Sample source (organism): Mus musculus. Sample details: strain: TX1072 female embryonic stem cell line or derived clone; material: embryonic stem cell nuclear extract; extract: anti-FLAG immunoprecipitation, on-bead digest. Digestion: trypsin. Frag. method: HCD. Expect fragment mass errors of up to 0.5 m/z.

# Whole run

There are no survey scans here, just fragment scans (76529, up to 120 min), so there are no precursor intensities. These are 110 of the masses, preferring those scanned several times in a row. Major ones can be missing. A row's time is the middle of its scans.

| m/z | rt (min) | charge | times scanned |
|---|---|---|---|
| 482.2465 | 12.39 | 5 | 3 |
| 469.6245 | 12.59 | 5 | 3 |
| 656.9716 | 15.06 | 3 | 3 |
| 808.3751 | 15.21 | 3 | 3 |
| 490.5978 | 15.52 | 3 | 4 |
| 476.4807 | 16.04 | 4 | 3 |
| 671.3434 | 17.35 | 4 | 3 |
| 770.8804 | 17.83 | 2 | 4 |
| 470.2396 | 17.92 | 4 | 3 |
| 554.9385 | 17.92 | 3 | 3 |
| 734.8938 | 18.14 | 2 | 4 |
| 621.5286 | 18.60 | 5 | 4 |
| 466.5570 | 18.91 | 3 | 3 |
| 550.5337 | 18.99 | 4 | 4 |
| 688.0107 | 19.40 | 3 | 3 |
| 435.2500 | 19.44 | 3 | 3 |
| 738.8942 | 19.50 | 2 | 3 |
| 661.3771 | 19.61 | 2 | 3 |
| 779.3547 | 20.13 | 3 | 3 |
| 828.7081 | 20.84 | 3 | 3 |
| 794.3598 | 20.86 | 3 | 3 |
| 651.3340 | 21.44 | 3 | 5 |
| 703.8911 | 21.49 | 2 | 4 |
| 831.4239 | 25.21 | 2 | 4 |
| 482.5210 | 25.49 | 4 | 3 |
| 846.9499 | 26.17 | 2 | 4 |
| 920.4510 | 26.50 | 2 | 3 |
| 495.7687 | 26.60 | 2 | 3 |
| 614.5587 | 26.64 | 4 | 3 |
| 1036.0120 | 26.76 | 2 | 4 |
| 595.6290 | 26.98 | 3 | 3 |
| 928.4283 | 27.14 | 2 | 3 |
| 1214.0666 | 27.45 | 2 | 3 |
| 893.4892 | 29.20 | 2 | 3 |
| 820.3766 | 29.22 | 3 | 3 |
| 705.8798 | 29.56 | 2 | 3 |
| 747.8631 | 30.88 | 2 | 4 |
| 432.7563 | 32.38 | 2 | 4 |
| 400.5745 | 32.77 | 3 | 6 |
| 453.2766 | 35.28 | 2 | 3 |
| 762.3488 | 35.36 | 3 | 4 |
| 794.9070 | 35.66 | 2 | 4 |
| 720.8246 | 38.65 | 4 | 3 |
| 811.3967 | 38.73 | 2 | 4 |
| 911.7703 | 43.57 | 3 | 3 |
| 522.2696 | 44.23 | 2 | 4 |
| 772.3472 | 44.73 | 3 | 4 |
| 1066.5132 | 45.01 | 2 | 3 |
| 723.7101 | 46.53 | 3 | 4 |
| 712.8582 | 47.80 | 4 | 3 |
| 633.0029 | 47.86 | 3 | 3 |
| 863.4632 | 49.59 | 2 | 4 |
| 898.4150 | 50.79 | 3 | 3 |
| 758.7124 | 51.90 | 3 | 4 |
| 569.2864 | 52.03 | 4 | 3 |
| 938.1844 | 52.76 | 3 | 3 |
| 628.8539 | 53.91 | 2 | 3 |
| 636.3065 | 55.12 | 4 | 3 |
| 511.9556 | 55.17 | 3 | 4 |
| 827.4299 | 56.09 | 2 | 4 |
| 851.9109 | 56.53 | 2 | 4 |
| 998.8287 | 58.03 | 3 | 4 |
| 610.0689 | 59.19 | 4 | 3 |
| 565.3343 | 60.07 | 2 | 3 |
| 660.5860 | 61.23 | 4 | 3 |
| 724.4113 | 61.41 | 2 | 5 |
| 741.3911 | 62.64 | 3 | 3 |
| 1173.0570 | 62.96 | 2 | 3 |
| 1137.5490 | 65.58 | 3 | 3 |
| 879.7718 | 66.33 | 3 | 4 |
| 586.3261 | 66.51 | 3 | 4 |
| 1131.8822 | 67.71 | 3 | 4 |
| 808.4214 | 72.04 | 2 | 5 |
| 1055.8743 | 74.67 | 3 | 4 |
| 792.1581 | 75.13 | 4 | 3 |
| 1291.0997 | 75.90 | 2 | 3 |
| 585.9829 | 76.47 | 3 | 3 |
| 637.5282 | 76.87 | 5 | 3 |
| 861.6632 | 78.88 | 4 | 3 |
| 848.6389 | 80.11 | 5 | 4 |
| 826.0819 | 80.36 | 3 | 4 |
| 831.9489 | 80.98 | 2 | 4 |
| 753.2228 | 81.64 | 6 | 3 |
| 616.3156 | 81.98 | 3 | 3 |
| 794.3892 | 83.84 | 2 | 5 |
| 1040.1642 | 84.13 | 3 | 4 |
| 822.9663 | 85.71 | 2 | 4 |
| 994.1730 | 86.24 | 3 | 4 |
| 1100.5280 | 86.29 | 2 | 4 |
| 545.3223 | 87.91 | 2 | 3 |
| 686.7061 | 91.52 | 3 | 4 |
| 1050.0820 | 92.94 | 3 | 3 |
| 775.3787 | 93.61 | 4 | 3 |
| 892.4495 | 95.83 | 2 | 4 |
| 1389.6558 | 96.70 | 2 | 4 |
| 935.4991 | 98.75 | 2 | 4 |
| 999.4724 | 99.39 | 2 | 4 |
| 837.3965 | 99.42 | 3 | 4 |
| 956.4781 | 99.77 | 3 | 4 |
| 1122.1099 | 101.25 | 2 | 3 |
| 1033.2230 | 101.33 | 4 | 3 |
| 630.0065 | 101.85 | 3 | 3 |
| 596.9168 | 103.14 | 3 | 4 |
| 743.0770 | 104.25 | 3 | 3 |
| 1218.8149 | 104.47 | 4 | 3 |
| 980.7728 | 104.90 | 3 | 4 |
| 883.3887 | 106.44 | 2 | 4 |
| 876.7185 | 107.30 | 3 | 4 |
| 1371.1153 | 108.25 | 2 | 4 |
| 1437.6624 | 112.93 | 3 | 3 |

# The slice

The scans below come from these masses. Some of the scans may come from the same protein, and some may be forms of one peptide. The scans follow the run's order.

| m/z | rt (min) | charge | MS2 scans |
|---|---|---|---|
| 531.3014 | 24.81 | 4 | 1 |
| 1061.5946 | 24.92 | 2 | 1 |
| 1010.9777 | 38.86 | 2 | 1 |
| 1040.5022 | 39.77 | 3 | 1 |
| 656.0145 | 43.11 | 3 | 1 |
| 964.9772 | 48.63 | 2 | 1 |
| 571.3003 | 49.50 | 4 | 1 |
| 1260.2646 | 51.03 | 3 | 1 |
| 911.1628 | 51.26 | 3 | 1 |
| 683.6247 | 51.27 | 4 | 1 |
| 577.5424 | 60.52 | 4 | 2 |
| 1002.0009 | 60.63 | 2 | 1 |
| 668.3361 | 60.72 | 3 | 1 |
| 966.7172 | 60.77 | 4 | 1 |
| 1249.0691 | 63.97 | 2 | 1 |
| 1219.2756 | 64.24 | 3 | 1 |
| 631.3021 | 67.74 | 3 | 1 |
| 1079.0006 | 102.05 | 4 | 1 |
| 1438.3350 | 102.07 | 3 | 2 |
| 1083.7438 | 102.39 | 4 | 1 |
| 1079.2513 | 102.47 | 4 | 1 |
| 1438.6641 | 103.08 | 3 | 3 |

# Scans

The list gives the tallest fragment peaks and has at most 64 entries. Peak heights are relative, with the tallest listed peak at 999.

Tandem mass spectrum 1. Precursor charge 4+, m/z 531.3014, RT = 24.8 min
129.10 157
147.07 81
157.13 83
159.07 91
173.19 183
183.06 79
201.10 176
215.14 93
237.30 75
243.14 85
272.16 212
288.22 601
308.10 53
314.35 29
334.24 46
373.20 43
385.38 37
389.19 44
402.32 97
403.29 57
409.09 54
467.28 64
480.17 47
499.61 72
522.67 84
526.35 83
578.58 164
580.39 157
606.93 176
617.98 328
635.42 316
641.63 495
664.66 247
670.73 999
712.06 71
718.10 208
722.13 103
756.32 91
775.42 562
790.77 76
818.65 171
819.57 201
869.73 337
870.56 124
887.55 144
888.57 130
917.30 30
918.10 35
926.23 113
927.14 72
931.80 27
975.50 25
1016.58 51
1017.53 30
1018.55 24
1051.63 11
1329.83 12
Peptide matches:
1. ISALTGHLANKEAEVAKLEK (0.99)
From: Ankycorbin (Rai14, Q9EP71)
Marked peaks:
m/z 129.10: y1-H2O
m/z 147.07: y1
m/z 173.19: a2
m/z 183.06: b2-H2O
m/z 201.10: b2
m/z 272.16: b3
m/z 385.38: b4
m/z 389.19: y3
m/z 409.09: y7++
m/z 580.39: y16+++
m/z 617.98: y17+++
m/z 641.63: y18+++
m/z 670.73: y19+++
m/z 722.13: y13++
m/z 775.42: b8-H2O
m/z 790.77: y14++
m/z 869.73: y16++
m/z 887.55: y8
m/z 926.23: y17++
m/z 1016.58: y9
m/z 1017.53: y9 isotope
m/z 1329.83: y12

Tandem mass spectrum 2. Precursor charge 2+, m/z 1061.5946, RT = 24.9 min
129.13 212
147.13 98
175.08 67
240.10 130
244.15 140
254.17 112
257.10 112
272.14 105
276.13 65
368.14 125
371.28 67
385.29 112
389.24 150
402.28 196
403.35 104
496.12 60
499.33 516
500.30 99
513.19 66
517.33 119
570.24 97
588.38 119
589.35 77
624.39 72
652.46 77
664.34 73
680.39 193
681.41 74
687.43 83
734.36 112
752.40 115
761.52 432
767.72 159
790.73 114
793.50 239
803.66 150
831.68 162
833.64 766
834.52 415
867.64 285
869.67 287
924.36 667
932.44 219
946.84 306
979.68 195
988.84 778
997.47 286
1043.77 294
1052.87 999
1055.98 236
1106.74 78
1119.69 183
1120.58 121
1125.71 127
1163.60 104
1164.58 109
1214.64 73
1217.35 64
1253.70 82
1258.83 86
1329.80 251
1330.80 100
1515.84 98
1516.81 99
The same neutral mass as scan 1, in a different charge state and at about the same time. The peaks in common include scan 1's b3, b4, y1, y3, y12 and y14++.
Peptide matches:
1. ISALTGHLANKEAEVAKLEK (0.99)
From: Ankycorbin (Rai14, Q9EP71)
Marked peaks:
m/z 129.13: y1-H2O
m/z 147.13: y1
m/z 244.15: a3
m/z 254.17: b3-H2O
m/z 272.14: b3
m/z 276.13: y2
m/z 371.28: y3-H2O
m/z 385.29: b4
m/z 389.24: y3
m/z 499.33: y4-H2O
m/z 500.30: y4-H2O isotope
m/z 517.33: y4
m/z 588.38: y5
m/z 652.46: a7
m/z 680.39: b7
m/z 681.41: b7 isotope
m/z 687.43: y6
m/z 790.73: y14++
m/z 793.50: b8
m/z 803.66: b16++
m/z 867.64: b17++
m/z 869.67: y16++ or y8-H2O
m/z 924.36: b18++
m/z 988.84: b19++
m/z 1052.87: prec-H2O++
m/z 1106.74: b11
m/z 1258.83: y11
m/z 1329.80: y12
m/z 1330.80: y12 isotope

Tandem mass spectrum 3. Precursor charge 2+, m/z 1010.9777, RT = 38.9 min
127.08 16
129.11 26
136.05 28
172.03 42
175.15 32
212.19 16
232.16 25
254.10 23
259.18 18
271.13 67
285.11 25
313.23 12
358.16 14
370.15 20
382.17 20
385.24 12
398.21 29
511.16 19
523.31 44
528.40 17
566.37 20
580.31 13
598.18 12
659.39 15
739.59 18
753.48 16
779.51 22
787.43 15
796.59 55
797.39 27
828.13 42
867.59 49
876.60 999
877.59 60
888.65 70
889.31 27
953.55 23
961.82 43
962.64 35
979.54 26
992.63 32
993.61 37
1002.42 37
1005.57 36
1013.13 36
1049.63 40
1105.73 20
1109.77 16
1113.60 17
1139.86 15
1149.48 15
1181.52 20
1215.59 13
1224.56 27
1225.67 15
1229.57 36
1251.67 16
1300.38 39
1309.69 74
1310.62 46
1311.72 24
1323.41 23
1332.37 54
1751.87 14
Peptide matches:
1. M[Oxidation]HLLYAVQGQMDEDVQK (0.75)
2. NGVPPYGLGEQNGTNGYQR (0.10)
More than one peptide fits the precursor and some of the fragments.
From: Ankycorbin (Rai14, Q9EP71), if the peptide is right
Marked peaks, taking the likeliest candidate:
m/z 129.11: y1-H2O
m/z 136.05: imm. Y
m/z 285.11: b2
m/z 398.21: b3
m/z 992.63: y8
m/z 1049.63: y9

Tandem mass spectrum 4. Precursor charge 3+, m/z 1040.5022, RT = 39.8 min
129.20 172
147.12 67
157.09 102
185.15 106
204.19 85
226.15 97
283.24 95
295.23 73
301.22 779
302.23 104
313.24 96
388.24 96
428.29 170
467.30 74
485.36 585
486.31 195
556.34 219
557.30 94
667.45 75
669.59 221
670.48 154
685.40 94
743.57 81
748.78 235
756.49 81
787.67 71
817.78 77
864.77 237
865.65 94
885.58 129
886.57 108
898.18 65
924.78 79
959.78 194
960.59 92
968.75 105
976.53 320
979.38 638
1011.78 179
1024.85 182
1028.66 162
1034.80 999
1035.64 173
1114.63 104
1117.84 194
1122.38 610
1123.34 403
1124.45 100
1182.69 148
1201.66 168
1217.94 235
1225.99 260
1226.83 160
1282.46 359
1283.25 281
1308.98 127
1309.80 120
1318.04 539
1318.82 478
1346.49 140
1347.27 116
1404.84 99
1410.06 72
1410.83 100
Peptide matches:
1. SPKDKEAEADLSFQ[Deamidated]SFHSTQTDLAPSPGK (0.80)
From: Ankycorbin (Rai14, Q9EP71), if the peptide is right
Marked peaks:
m/z 129.20: y1-H2O
m/z 147.12: y1
m/z 157.09: a2 or b3++
m/z 185.15: b2
m/z 204.19: y2
m/z 283.24: y3-H2O
m/z 295.23: b3-H2O
m/z 301.22: y3
m/z 313.24: b3
m/z 388.24: y4
m/z 428.29: b4
m/z 467.30: y5-H2O
m/z 485.36: y5
m/z 486.31: y5 isotope
m/z 556.34: y6 or b5
m/z 667.45: b6-H2O
m/z 685.40: b6
m/z 743.57: y14++
m/z 756.49: b7
m/z 885.58: y9
m/z 898.18: y25+++
m/z 924.78: y17++
m/z 968.75: y18++
m/z 979.38: y27+++
m/z 1011.78: y28+++
m/z 1024.85: y19++
m/z 1034.80: prec-H2O+++
m/z 1114.63: y11
m/z 1182.69: y22++
m/z 1201.66: y12
m/z 1225.99: b22++
m/z 1282.46: y24++ or b23++
m/z 1318.04: b24++
m/z 1346.49: y25++
m/z 1410.06: b26++

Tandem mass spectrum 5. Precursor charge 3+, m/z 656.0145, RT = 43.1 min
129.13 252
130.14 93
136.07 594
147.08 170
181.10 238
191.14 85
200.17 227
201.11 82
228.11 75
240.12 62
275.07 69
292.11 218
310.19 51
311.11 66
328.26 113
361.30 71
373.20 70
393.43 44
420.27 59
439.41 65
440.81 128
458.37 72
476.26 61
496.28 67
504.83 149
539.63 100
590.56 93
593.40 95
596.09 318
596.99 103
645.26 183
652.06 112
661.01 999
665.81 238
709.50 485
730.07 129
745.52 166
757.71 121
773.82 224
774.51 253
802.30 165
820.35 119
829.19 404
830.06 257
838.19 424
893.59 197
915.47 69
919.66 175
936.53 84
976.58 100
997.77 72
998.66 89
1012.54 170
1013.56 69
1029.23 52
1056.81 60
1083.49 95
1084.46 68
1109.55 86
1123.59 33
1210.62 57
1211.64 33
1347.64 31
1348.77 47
Peptide matches:
1. YQQAQEEIMKLKDTLK (0.99)
From: Ankycorbin (Rai14, Q9EP71)
Marked peaks:
m/z 129.13: y1-H2O
m/z 136.07: imm. Y
m/z 147.08: y1
m/z 181.10: y3++
m/z 275.07: b2-NH3
m/z 292.11: b2
m/z 361.30: y3
m/z 420.27: b3
m/z 458.37: y4-H2O
m/z 476.26: y4
m/z 773.82: y13++
m/z 829.19: y14-H2O++
m/z 838.19: y14++
m/z 976.58: y8
m/z 1347.64: y11

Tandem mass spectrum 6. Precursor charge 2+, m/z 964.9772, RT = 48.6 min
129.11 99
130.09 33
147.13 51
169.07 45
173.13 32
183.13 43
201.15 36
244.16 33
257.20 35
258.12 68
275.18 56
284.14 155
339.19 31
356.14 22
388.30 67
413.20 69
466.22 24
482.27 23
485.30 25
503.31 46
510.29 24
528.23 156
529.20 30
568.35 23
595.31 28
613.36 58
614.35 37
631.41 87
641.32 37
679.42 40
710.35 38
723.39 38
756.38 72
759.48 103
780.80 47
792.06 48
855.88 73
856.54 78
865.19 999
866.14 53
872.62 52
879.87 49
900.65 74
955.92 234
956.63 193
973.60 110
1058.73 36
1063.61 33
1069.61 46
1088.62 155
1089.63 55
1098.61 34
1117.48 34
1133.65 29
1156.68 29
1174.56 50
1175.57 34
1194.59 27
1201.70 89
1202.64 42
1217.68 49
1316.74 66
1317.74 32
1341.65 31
Peptide matches:
1. EAPADEDIDTLKQDLQK (0.99)
From: Ankycorbin (Rai14, Q9EP71)
Marked peaks:
m/z 129.11: y1-H2O
m/z 147.13: y1
m/z 173.13: a2
m/z 183.13: b2-H2O
m/z 201.15: b2
m/z 257.20: y2-H2O
m/z 258.12: y2-NH3
m/z 275.18: y2
m/z 388.30: y3
m/z 466.22: b5-H2O
m/z 485.30: y4-H2O
m/z 503.31: y4
m/z 595.31: b6-H2O
m/z 631.41: y5
m/z 710.35: b7-H2O
m/z 723.39: y12++
m/z 759.48: y6
m/z 865.19: y15++
m/z 872.62: y7
m/z 900.65: y16++
m/z 955.92: prec-H2O++
m/z 973.60: y8
m/z 1088.62: y9
m/z 1089.63: y9 isotope
m/z 1201.70: y10
m/z 1202.64: y10 isotope
m/z 1316.74: y11
m/z 1317.74: y11 isotope

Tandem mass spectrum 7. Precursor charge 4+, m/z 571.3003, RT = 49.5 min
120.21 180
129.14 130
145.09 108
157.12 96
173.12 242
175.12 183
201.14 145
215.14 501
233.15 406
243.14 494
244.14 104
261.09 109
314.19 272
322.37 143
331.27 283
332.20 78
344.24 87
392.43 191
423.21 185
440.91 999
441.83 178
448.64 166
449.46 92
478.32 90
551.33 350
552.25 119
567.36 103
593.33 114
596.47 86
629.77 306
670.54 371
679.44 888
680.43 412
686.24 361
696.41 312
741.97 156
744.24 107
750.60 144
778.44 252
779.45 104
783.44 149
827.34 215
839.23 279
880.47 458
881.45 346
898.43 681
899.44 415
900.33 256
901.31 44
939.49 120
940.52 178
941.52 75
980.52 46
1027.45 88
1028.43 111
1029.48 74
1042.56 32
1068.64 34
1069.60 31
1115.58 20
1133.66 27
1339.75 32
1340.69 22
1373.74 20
Peptide matches:
1. RVKEIEAIESDSFVQQTFR (0.99)
From: Serine/Arginine-related protein 53 (Rsrc1, Q9DBU6)
Marked peaks:
m/z 120.21: imm. F
m/z 129.14: a1
m/z 157.12: y1-H2O
m/z 175.12: y1
m/z 423.21: y3
m/z 551.33: y4
m/z 552.25: y4 isotope
m/z 670.54: b12-H2O++ or y17-H2O+++
m/z 679.44: y5 or b12++
m/z 778.44: y6
m/z 779.45: y6 isotope
m/z 939.49: b8
m/z 1068.64: b9
m/z 1339.75: b12-H2O

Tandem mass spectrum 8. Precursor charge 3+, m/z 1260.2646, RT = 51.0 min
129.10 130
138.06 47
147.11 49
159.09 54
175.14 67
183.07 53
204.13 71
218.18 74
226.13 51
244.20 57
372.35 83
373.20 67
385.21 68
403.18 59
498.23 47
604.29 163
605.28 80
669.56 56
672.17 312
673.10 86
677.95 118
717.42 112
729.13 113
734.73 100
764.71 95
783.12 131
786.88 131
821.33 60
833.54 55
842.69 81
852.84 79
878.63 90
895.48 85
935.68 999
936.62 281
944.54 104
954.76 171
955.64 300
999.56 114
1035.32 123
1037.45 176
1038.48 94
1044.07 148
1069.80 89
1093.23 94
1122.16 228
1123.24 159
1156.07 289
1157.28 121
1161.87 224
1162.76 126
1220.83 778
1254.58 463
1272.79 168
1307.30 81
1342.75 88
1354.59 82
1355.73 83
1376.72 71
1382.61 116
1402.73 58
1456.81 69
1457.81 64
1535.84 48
Peptide matches:
1. DKEAEADLSFQSFHSTQTDLAPSPGKASDIPSSDAK via the M+1 peak (0.75)
2. DKEAEADLSFQSFHSTQ[Deamidated]TDLAPSPGKASDIPSSDAK (0.15)
The extra dalton could be deamidation or an isotope peak.
From: Ankycorbin (Rai14, Q9EP71)
Marked peaks, taking the likeliest candidate:
m/z 129.10: y1-H2O
m/z 147.11: y1
m/z 218.18: y2
m/z 226.13: b2-H2O
m/z 244.20: b2
m/z 403.18: y4-NH3
m/z 604.29: y6
m/z 605.28: y6 isotope
m/z 717.42: y7
m/z 729.13: y15++
m/z 734.73: b13++
m/z 764.71: y16++ or y23-H2O+++
m/z 878.63: y18++
m/z 1069.80: b19++
m/z 1161.87: b21++
m/z 1272.79: y13 or y25++
m/z 1342.75: y14-NH3
m/z 1456.81: y15
m/z 1457.81: y15 isotope

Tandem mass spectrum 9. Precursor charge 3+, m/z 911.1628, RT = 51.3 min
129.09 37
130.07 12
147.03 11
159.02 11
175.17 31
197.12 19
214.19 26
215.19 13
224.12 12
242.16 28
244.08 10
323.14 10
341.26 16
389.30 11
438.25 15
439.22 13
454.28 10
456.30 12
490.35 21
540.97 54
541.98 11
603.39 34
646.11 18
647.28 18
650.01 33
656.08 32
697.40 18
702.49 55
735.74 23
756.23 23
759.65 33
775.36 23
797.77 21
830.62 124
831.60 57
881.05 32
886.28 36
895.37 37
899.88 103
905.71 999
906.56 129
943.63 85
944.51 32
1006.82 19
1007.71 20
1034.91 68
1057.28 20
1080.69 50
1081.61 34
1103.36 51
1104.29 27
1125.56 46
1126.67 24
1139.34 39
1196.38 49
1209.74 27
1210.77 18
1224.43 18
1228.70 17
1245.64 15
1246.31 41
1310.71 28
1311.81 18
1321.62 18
Peptide matches:
1. QLVDAHKENSVSITEHLQVITTLR (0.99)
From: Ankycorbin (Rai14, Q9EP71)
Marked peaks:
m/z 175.17: y1
m/z 214.19: a2
m/z 242.16: b2
m/z 341.26: b3
m/z 456.30: b4
m/z 490.35: y4
m/z 540.97: y9++
m/z 603.39: y5
m/z 656.08: y11++
m/z 702.49: y6
m/z 756.23: y13++
m/z 775.36: b7-NH3
m/z 830.62: y7
m/z 831.60: y7 isotope
m/z 943.63: y8
m/z 944.51: y8 isotope
m/z 1080.69: y9
m/z 1081.61: y9 isotope
m/z 1103.36: y19++
m/z 1196.38: y21++
m/z 1209.74: y10
m/z 1210.77: y10 isotope
m/z 1310.71: y11
m/z 1311.81: y11 isotope

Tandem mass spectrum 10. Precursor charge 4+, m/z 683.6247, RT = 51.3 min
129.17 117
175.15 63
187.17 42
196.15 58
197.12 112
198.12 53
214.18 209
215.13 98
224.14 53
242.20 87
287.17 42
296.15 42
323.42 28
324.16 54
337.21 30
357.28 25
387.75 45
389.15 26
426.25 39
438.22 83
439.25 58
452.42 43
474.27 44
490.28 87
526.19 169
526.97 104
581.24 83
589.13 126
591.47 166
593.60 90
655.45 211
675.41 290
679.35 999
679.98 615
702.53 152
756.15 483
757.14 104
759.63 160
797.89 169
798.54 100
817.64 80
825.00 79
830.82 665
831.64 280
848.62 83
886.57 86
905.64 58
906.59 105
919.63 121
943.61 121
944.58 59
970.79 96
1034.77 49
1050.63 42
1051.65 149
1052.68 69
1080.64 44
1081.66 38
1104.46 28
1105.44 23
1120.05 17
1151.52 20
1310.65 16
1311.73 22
The same neutral mass as scan 9, at another charge and at about the same time. Shared peaks include scan 9's b2, y1, y4, y6, y8, y9, y11 and y13++.
Peptide matches:
1. QLVDAHKENSVSITEHLQVITTLR (0.99)
From: Ankycorbin (Rai14, Q9EP71)
Marked peaks:
m/z 175.15: y1
m/z 214.18: a2
m/z 224.14: b2-H2O
m/z 242.20: b2
m/z 389.15: y3
m/z 438.22: b4-H2O
m/z 490.28: y4
m/z 679.35: prec-H2O++++
m/z 702.53: y6
m/z 756.15: y13++
m/z 759.63: y20+++
m/z 797.89: y21+++
m/z 817.64: b15-H2O++
m/z 830.82: y22+++ or y7
m/z 943.61: y8
m/z 944.58: y8 isotope
m/z 970.79: y17++
m/z 1034.77: y18++
m/z 1080.64: y9
m/z 1081.66: y9 isotope
m/z 1104.46: b10-H2O
m/z 1105.44: b10-H2O isotope
m/z 1310.65: y11

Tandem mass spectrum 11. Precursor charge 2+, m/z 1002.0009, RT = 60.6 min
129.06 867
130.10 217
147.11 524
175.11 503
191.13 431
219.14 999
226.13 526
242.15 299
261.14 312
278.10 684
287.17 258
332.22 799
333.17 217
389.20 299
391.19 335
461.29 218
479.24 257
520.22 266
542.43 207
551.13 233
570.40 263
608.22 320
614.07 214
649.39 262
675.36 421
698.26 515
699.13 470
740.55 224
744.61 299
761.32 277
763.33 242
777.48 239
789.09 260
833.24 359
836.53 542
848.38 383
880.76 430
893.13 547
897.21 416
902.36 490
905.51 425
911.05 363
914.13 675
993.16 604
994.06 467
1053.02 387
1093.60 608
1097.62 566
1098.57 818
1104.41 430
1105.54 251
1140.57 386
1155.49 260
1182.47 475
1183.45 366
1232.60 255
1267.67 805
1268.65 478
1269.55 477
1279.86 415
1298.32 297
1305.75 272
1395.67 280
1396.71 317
Peptide matches:
1. AFLFEKYQQAQEEIMK (0.99)
From: Ankycorbin (Rai14, Q9EP71)
Marked peaks:
m/z 129.06: y1-H2O
m/z 147.11: y1
m/z 191.13: a2
m/z 219.14: b2
m/z 278.10: y2
m/z 332.22: b3
m/z 391.19: y3
m/z 461.29: b4-H2O
m/z 479.24: b4
m/z 520.22: y4
m/z 608.22: b5
m/z 614.07: b10++
m/z 649.39: y5
m/z 763.33: y12++
m/z 777.48: y6
m/z 836.53: y13++
m/z 848.38: y7
m/z 893.13: y14++
m/z 993.16: prec-H2O++
m/z 1104.41: y9
m/z 1105.54: y9 isotope
m/z 1155.49: b9
m/z 1267.67: y10
m/z 1268.65: y10 isotope
m/z 1395.67: y11

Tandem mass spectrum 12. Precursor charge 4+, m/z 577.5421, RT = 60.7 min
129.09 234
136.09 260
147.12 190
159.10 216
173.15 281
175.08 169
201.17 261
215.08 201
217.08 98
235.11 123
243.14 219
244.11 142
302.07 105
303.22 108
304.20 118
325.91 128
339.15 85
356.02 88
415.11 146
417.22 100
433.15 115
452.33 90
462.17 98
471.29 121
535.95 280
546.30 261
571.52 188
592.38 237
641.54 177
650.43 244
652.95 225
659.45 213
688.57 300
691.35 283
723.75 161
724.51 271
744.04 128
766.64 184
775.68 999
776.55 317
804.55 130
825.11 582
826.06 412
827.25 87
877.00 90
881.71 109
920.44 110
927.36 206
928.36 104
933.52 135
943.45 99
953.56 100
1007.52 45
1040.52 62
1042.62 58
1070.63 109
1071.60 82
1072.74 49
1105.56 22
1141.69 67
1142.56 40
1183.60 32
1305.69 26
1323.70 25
Peptide matches:
1. IEGDMIVCAAYAHELPKYGVK (0.99)
From: Large ribosomal subunit protein uL18 (Rpl5, P47962)
Marked peaks:
m/z 129.09: y1-H2O
m/z 136.09: imm. Y
m/z 147.12: y1
m/z 215.08: a2
m/z 243.14: b2
m/z 303.22: y3
m/z 415.11: b4
m/z 535.95: y9++
m/z 546.30: b5
m/z 571.52: y10++
m/z 652.95: y11++
m/z 659.45: b6
m/z 688.57: y12++
m/z 691.35: y6
m/z 723.75: y13++
m/z 766.64: y14-H2O++
m/z 775.68: y14++
m/z 804.55: y7
m/z 825.11: y15++
m/z 881.71: y16++
m/z 933.52: y8
m/z 1070.63: y9
m/z 1071.60: y9 isotope
m/z 1141.69: y10
m/z 1142.56: y10 isotope

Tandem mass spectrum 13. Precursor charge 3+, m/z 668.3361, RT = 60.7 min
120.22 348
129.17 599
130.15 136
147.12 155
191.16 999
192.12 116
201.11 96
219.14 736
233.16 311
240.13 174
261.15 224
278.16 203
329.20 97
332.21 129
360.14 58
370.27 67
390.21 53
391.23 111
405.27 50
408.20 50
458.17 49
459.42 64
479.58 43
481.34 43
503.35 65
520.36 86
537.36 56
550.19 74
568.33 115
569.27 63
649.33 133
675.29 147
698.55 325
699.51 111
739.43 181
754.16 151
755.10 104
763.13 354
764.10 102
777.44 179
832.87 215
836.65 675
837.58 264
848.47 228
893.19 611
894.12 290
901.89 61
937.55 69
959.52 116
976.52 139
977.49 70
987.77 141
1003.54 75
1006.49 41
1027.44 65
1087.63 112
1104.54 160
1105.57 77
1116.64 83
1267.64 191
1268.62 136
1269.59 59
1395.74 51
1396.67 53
Same neutral mass as scan 11, at another charge and at about the same time. Shared peaks include scan 11's y6, y7, y9, y10, y11, y12++, y13++ and y14++.
Peptide matches:
1. AFLFEKYQQAQEEIMK (0.99)
From: Ankycorbin (Rai14, Q9EP71)
Marked peaks:
m/z 120.22: imm. F
m/z 129.17: y1-H2O
m/z 147.12: y1
m/z 191.16: a2
m/z 201.11: b2-H2O
m/z 219.14: b2
m/z 240.13: b4++
m/z 278.16: y2
m/z 332.21: b3
m/z 391.23: y3
m/z 520.36: y4
m/z 649.33: y5
m/z 698.55: y11++
m/z 763.13: y12++
m/z 777.44: y6
m/z 836.65: y13++
m/z 848.47: y7
m/z 893.19: y14++
m/z 959.52: y8-NH3
m/z 976.52: y8
m/z 977.49: y8 isotope
m/z 1027.44: b8
m/z 1104.54: y9
m/z 1105.57: y9 isotope
m/z 1267.64: y10
m/z 1268.62: y10 isotope
m/z 1395.74: y11
m/z 1396.67: y11 isotope

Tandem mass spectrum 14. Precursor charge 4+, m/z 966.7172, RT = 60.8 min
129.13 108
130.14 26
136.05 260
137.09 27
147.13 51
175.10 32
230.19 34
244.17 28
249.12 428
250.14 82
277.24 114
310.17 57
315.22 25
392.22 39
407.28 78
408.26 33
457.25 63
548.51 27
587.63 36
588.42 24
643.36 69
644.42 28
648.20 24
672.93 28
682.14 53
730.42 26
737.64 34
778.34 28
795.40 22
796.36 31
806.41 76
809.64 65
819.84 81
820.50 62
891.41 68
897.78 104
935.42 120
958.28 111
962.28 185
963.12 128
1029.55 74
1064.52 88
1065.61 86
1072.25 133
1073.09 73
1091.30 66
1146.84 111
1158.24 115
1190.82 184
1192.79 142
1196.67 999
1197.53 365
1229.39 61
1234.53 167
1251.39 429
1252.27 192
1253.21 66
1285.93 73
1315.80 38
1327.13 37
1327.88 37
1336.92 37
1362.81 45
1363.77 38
Peptide matches:
1. YIDQEELNKTKPIWTRNPDDITQEEYGEFYK via the M+1 peak (0.65)
2. YIDQEELNKTKPIWTRN[Deamidated]PDDITQEEYGEFYK (0.15)
3. YIDQEELNKTKPIWTRNPDDITQ[Deamidated]EEYGEFYK (0.05)
From: Heat shock protein HSP 90-beta (Hsp90ab1, P11499)
Marked peaks, taking the likeliest candidate:
m/z 129.13: y1-H2O
m/z 136.05: imm. Y
m/z 147.13: y1
m/z 249.12: a2
m/z 277.24: b2
m/z 310.17: y2
m/z 392.22: b3
m/z 457.25: y3
m/z 643.36: y5
m/z 644.42: y5 isotope
m/z 730.42: b12++
m/z 778.34: b6
m/z 806.41: y6
m/z 819.84: b20+++
m/z 891.41: b7
m/z 935.42: y7
m/z 962.28: prec-H2O++++
m/z 1064.52: y8
m/z 1072.25: y26+++
m/z 1158.24: y28+++
m/z 1196.67: y29+++
m/z 1229.39: b20++
m/z 1234.53: b10
m/z 1251.39: y20++
m/z 1285.93: b21++
m/z 1362.81: b11
m/z 1363.77: b11 isotope

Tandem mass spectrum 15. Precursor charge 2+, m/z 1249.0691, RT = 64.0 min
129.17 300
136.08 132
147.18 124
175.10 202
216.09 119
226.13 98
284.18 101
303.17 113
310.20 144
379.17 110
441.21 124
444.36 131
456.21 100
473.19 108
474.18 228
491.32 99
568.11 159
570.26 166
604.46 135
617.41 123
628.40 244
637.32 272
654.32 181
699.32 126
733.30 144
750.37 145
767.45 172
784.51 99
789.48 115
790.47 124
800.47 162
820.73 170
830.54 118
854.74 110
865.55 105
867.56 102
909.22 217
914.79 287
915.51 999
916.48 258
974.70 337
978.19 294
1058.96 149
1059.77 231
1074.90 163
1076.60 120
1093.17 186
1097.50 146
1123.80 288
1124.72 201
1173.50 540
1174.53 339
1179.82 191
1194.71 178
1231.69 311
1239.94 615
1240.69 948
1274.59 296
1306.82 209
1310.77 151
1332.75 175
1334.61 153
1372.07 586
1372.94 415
Peptide matches:
1. QFSQYIKNNVTPDMMEEMYK via the M+1 peak (0.98)
From: Large ribosomal subunit protein uL18 (Rpl5, P47962)
Marked peaks:
m/z 129.17: y1-H2O
m/z 136.08: imm. Y
m/z 147.18: y1
m/z 310.20: y2
m/z 441.21: y3
m/z 473.19: b4-H2O
m/z 474.18: b4-NH3
m/z 491.32: b4
m/z 570.26: y4
m/z 637.32: b5-NH3
m/z 654.32: b5
m/z 699.32: y5
m/z 750.37: b6-NH3
m/z 767.45: b6
m/z 830.54: y6
m/z 865.55: y14++
m/z 867.56: a7
m/z 1076.60: y8
m/z 1123.80: b9
m/z 1124.72: b9 isotope
m/z 1173.50: y9
m/z 1174.53: y9 isotope
m/z 1239.94: prec-H2O++
m/z 1274.59: y10
m/z 1306.82: b11-NH3

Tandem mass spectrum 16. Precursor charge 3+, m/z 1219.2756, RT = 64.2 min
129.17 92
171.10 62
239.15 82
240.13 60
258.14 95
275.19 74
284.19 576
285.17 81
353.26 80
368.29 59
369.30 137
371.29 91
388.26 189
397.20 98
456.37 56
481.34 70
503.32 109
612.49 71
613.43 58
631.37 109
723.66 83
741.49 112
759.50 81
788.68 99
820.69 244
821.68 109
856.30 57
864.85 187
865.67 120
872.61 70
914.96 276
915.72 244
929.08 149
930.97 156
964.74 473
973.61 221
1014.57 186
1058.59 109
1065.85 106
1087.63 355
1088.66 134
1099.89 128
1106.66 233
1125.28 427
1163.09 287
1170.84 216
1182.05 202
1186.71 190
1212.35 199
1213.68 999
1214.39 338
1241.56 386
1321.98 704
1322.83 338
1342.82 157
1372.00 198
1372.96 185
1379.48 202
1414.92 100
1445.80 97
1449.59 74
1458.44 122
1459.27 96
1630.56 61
Relative to scan 6, the neutral mass is about 1726.87 Da heavier. The peaks in common include scan 6's y3, y4, y5, y6, y7, y8, y9 and y12++.
Peptide matches:
1. LGLLSQESADGYSHLREAPADEDIDTLKQDLQK (0.99)
From: Ankycorbin (Rai14, Q9EP71)
Marked peaks:
m/z 129.17: y1-H2O
m/z 171.10: b2
m/z 258.14: y2-NH3
m/z 275.19: y2
m/z 284.19: b3
m/z 369.30: a4
m/z 371.29: y3-NH3 or b7++
m/z 388.26: y3
m/z 397.20: b4
m/z 456.37: a5
m/z 503.32: y4
m/z 612.49: b6
m/z 631.37: y5
m/z 723.66: y12++
m/z 741.49: b7
m/z 759.50: y6
m/z 864.85: b16++ or y15++
m/z 872.61: y7
m/z 929.08: b17++ or b26+++
m/z 964.74: b18++
m/z 973.61: y8
m/z 1014.57: b10
m/z 1058.59: y28+++
m/z 1087.63: y29+++
m/z 1088.66: y9
m/z 1099.89: y19++
m/z 1125.28: y30+++
m/z 1170.84: b22++ or b32+++
m/z 1213.68: prec-H2O+++
m/z 1321.98: y23++
m/z 1379.48: y24++
m/z 1414.92: y25++
m/z 1445.80: y12
m/z 1458.44: y26++
m/z 1630.56: y29++

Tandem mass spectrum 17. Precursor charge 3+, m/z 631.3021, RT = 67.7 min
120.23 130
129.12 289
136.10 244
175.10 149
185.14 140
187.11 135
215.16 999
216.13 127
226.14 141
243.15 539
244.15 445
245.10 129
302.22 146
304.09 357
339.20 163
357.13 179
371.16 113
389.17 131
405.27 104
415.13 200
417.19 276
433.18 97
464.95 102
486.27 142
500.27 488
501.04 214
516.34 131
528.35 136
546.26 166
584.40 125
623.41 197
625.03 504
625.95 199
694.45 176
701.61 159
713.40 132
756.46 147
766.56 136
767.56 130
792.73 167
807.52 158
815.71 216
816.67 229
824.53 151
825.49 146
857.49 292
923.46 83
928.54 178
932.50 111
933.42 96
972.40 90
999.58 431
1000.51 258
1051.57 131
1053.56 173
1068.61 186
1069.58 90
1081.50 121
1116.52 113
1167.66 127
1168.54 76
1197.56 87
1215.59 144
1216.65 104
Against scan 12, the neutral mass is about 415.25 Da lighter. Shared peaks include that scan's b2, b4 and b5.
Peptide matches:
1. IEGDMIVC[Dioxidation]AAYAHELPK (0.90)
From: Large ribosomal subunit protein uL18 (Rpl5, P47962)
Marked peaks:
m/z 129.12: y1-H2O
m/z 136.10: imm. Y
m/z 215.16: a2
m/z 243.15: b2
m/z 244.15: y2
m/z 415.13: b4
m/z 464.95: y8++
m/z 486.27: y4
m/z 500.27: y9++
m/z 546.26: b5
m/z 623.41: y5
m/z 625.03: prec-H2O+++
m/z 694.45: y6
m/z 857.49: y7
m/z 928.54: y8
m/z 999.58: y9
m/z 1000.51: y9 isotope
m/z 1116.52: y10-H2O
m/z 1215.59: y11-H2O
m/z 1216.65: y11-H2O isotope

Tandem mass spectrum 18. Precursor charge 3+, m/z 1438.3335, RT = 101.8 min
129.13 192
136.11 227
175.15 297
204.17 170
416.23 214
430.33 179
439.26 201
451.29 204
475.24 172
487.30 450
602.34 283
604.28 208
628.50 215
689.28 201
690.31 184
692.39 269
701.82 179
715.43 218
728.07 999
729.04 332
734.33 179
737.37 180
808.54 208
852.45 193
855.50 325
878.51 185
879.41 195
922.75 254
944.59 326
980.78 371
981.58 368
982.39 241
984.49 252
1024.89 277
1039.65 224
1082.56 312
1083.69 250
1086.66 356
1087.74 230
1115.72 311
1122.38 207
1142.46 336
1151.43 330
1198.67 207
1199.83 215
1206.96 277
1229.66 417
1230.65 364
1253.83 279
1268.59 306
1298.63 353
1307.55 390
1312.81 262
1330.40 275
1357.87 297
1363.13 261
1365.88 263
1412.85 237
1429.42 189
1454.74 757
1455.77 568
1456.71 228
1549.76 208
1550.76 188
Peptide matches:
1. FGMDKIYEGQVEVNGGEYNVESIDGQPGAFTCYLDAGLAR (0.90)
From: Large ribosomal subunit protein uL18 (Rpl5, P47962)
Marked peaks:
m/z 136.11: imm. Y
m/z 175.15: y1
m/z 416.23: y4
m/z 451.29: b4
m/z 487.30: y5
m/z 602.34: y6
m/z 692.39: b6
m/z 715.43: y7
m/z 728.07: y14++
m/z 855.50: b7
m/z 878.51: y8
m/z 984.49: b8
m/z 1082.56: y10
m/z 1083.69: y10 isotope
m/z 1115.72: b20++
m/z 1229.66: y11
m/z 1268.59: b11
m/z 1454.74: y14
m/z 1455.77: y14 isotope

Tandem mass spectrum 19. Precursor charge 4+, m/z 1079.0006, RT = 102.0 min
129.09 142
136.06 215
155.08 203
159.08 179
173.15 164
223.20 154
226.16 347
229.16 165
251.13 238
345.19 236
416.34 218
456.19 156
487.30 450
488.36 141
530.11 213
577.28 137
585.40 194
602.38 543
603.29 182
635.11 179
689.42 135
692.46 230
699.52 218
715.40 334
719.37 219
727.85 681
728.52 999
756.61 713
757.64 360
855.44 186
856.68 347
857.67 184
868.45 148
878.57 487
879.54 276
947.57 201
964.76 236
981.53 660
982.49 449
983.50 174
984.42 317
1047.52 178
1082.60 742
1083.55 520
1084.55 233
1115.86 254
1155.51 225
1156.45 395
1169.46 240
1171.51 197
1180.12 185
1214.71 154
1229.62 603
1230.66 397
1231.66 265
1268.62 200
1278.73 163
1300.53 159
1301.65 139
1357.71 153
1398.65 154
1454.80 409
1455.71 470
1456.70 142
Same neutral mass as scan 18, at another charge and at about the same time. Shared peaks include scan 18's y5, y6, y7, y8, y10, y11, y14 and y14++.
Peptide matches:
1. FGMDKIYEGQVEVNGGEYNVESIDGQPGAFTCYLDAGLAR (0.99)
From: Large ribosomal subunit protein uL18 (Rpl5, P47962)
Marked peaks:
m/z 136.06: imm. Y
m/z 226.16: b4++
m/z 229.16: y2-NH3
m/z 416.34: y4
m/z 487.30: y5
m/z 488.36: y5 isotope
m/z 585.40: b10++ or y6-NH3
m/z 602.38: y6
m/z 603.29: y6 isotope
m/z 635.11: b11++
m/z 692.46: b6
m/z 699.52: b12++
m/z 715.40: y7
m/z 727.85: y14++
m/z 855.44: b7
m/z 878.57: y8
m/z 879.54: y8 isotope
m/z 981.53: y9
m/z 982.49: y9 isotope
m/z 984.42: b8
m/z 1082.60: y10
m/z 1083.55: y10 isotope
m/z 1115.86: b20++
m/z 1169.46: b10
m/z 1171.51: b21-NH3++ or b21-H2O++
m/z 1180.12: b21++
m/z 1214.71: b22-H2O++
m/z 1229.62: y11
m/z 1268.62: b11
m/z 1300.53: y12
m/z 1301.65: y12 isotope
m/z 1357.71: y13
m/z 1454.80: y14

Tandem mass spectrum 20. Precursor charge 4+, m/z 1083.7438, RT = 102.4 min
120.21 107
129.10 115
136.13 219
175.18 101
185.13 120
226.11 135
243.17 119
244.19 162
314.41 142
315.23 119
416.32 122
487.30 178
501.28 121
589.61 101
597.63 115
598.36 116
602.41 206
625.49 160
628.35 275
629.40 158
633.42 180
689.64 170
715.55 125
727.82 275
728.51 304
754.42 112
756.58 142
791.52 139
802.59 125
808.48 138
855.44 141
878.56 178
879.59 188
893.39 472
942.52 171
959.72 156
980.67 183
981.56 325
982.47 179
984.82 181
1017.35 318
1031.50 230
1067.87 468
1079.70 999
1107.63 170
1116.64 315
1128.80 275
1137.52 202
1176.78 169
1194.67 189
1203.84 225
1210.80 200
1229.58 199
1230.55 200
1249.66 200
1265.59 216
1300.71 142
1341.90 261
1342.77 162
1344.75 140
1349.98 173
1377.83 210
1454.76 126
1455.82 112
Peptide matches:
1. FGM[Oxidation]DKIYEGQVEVN[Deamidated]GGEYNVESIDGQPGAFTCYLDAGLAR via the M+2 peak (0.75)
2. FGM[Oxidation]DKIYEGQVEVNGGEYN[Deamidated]VESIDGQPGAFTCYLDAGLAR via the M+2 peak (0.05)
From: Large ribosomal subunit protein uL18 (Rpl5, P47962)
Marked peaks, taking the likeliest candidate:
m/z 120.21: imm. F
m/z 136.13: imm. Y
m/z 175.18: y1
m/z 244.19: y5++
m/z 416.32: y4
m/z 487.30: y5
m/z 602.41: y6
m/z 715.55: y7
m/z 878.56: y8
m/z 981.56: y9
m/z 1017.35: b18++
m/z 1229.58: y11
m/z 1230.55: y23++
m/z 1300.71: y12
m/z 1454.76: y14
m/z 1455.82: y14 isotope

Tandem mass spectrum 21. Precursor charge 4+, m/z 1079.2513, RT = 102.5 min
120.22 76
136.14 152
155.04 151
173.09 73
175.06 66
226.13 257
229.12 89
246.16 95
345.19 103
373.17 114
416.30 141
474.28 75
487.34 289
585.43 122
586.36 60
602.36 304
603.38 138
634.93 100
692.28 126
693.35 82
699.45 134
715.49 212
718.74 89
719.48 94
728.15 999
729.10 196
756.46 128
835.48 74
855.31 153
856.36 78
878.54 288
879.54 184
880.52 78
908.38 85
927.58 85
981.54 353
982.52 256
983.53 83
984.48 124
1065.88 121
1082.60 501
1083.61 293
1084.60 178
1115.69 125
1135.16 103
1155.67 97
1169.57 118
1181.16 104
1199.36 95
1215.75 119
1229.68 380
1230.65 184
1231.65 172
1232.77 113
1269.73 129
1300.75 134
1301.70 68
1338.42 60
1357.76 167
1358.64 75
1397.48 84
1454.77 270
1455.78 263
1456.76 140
Peptide matches:
1. FGMDKIYEGQVEVNGGEYNVESIDGQPGAFTCYLDAGLAR via the M+1 peak (0.85)
From: Large ribosomal subunit protein uL18 (Rpl5, P47962)
Marked peaks:
m/z 136.14: imm. Y
m/z 175.06: y1
m/z 229.12: y2-NH3
m/z 246.16: y2
m/z 416.30: y4
m/z 487.34: y5
m/z 585.43: b10++ or y6-NH3
m/z 602.36: y6
m/z 603.38: y6 isotope
m/z 634.93: b11++
m/z 692.28: b6
m/z 699.45: b12++
m/z 715.49: y7
m/z 728.15: y14++
m/z 855.31: b7
m/z 856.36: b7 isotope
m/z 878.54: y8
m/z 879.54: y8 isotope
m/z 927.58: b17++
m/z 981.54: y9
m/z 982.52: y9 isotope
m/z 984.48: b8
m/z 1082.60: y10
m/z 1083.61: y10 isotope
m/z 1115.69: b20++
m/z 1169.57: b10
m/z 1229.68: y11
m/z 1300.75: y12
m/z 1301.70: y12 isotope
m/z 1357.76: y13
m/z 1358.64: y13 isotope
m/z 1454.77: y14
m/z 1455.78: y14 isotope

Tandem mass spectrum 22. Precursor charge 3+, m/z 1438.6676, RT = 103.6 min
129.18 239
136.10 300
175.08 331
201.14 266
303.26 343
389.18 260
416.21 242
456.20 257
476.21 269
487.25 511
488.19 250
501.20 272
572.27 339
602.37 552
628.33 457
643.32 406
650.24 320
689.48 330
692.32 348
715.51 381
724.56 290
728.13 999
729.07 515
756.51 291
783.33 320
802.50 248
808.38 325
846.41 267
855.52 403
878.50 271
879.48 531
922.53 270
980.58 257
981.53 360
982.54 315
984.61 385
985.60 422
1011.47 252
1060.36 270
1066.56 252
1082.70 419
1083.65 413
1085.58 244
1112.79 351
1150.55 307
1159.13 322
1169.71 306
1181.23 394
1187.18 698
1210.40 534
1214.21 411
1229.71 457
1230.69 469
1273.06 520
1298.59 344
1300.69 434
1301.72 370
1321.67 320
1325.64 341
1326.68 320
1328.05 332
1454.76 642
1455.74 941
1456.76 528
Peptide matches:
1. FGMDKIYEGQVEVNGGEYNVESIDGQPGAFTCYLDAGLAR via the M+1 peak (0.80)
2. FGMDKIYEGQVEVN[Deamidated]GGEYNVESIDGQPGAFTCYLDAGLAR (0.10)
From: Large ribosomal subunit protein uL18 (Rpl5, P47962)
Marked peaks, taking the likeliest candidate:
m/z 136.10: imm. Y
m/z 175.08: y1
m/z 416.21: y4
m/z 487.25: y5
m/z 602.37: y6
m/z 692.32: b6
m/z 715.51: y7
m/z 728.13: y14++
m/z 855.52: b7
m/z 878.50: y8
m/z 981.53: y9
m/z 984.61: b8
m/z 1082.70: y10
m/z 1169.71: b10
m/z 1229.71: y11
m/z 1230.69: y23++
m/z 1300.69: y12
m/z 1301.72: y12 isotope
m/z 1454.76: y14

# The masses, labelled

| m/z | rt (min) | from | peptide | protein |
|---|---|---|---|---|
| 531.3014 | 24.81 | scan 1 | ISALTGHLANKEAEVAKLEK | Rai14 |
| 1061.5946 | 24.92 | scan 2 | ISALTGHLANKEAEVAKLEK | Rai14 |
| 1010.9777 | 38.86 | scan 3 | M[Oxidation]HLLYAVQGQMDEDVQK (uncertain) | Rai14, if the peptide is right |
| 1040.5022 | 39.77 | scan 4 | SPKDKEAEADLSFQ[Deamidated]SFHSTQTDLAPSPGK (uncertain) | Rai14, if the peptide is right |
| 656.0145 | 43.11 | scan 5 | YQQAQEEIMKLKDTLK | Rai14 |
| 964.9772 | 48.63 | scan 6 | EAPADEDIDTLKQDLQK | Rai14 |
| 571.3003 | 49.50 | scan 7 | RVKEIEAIESDSFVQQTFR | Rsrc1 |
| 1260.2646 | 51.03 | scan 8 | DKEAEADLSFQSFHSTQTDLAPSPGKASDIPSSDAK via the M+1 peak (uncertain) | Rai14 |
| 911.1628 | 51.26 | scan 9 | QLVDAHKENSVSITEHLQVITTLR | Rai14 |
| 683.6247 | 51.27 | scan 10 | QLVDAHKENSVSITEHLQVITTLR | Rai14 |
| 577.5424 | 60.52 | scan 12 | IEGDMIVCAAYAHELPKYGVK | Rpl5 |
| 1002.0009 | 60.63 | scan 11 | AFLFEKYQQAQEEIMK | Rai14 |
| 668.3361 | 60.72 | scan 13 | AFLFEKYQQAQEEIMK | Rai14 |
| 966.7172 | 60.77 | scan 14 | YIDQEELNKTKPIWTRNPDDITQEEYGEFYK via the M+1 peak (modification uncertain) | Hsp90ab1 |
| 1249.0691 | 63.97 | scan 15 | QFSQYIKNNVTPDMMEEMYK via the M+1 peak | Rpl5 |
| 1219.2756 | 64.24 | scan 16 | LGLLSQESADGYSHLREAPADEDIDTLKQDLQK | Rai14 |
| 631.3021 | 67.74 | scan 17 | IEGDMIVC[Dioxidation]AAYAHELPK | Rpl5 |
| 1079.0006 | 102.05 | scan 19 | FGMDKIYEGQVEVNGGEYNVESIDGQPGAFTCYLDAGLAR | Rpl5 |
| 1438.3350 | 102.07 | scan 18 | FGMDKIYEGQVEVNGGEYNVESIDGQPGAFTCYLDAGLAR | Rpl5 |
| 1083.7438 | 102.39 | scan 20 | FGM[Oxidation]DKIYEGQVEVN[Deamidated]GGEYNVESIDGQPGAFTCYLDAGLAR via the M+2 peak (uncertain) | Rpl5 |
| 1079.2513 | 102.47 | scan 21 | FGMDKIYEGQVEVNGGEYNVESIDGQPGAFTCYLDAGLAR via the M+1 peak | Rpl5 |
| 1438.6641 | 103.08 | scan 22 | FGMDKIYEGQVEVNGGEYNVESIDGQPGAFTCYLDAGLAR via the M+1 peak (modification uncertain) | Rpl5 |

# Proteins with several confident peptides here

- Scans 1, 2, 5, 6, 8, 9, 10, 11, 13 and 16: 7 peptides of Ankycorbin (Rai14, Q9EP71). These scans cover residues 377-412, 509-541, 595-616, 717-740 and 750-769 of its 979 residues. Scans 3 and 4 may belong here too.
- Scans 12, 15, 17, 18, 19, 20, 21 and 22: 4 peptides of Large ribosomal subunit protein uL18 (Rpl5, P47962). These scans cover residues 69-89, 113-152 and 222-241 of its 297 residues.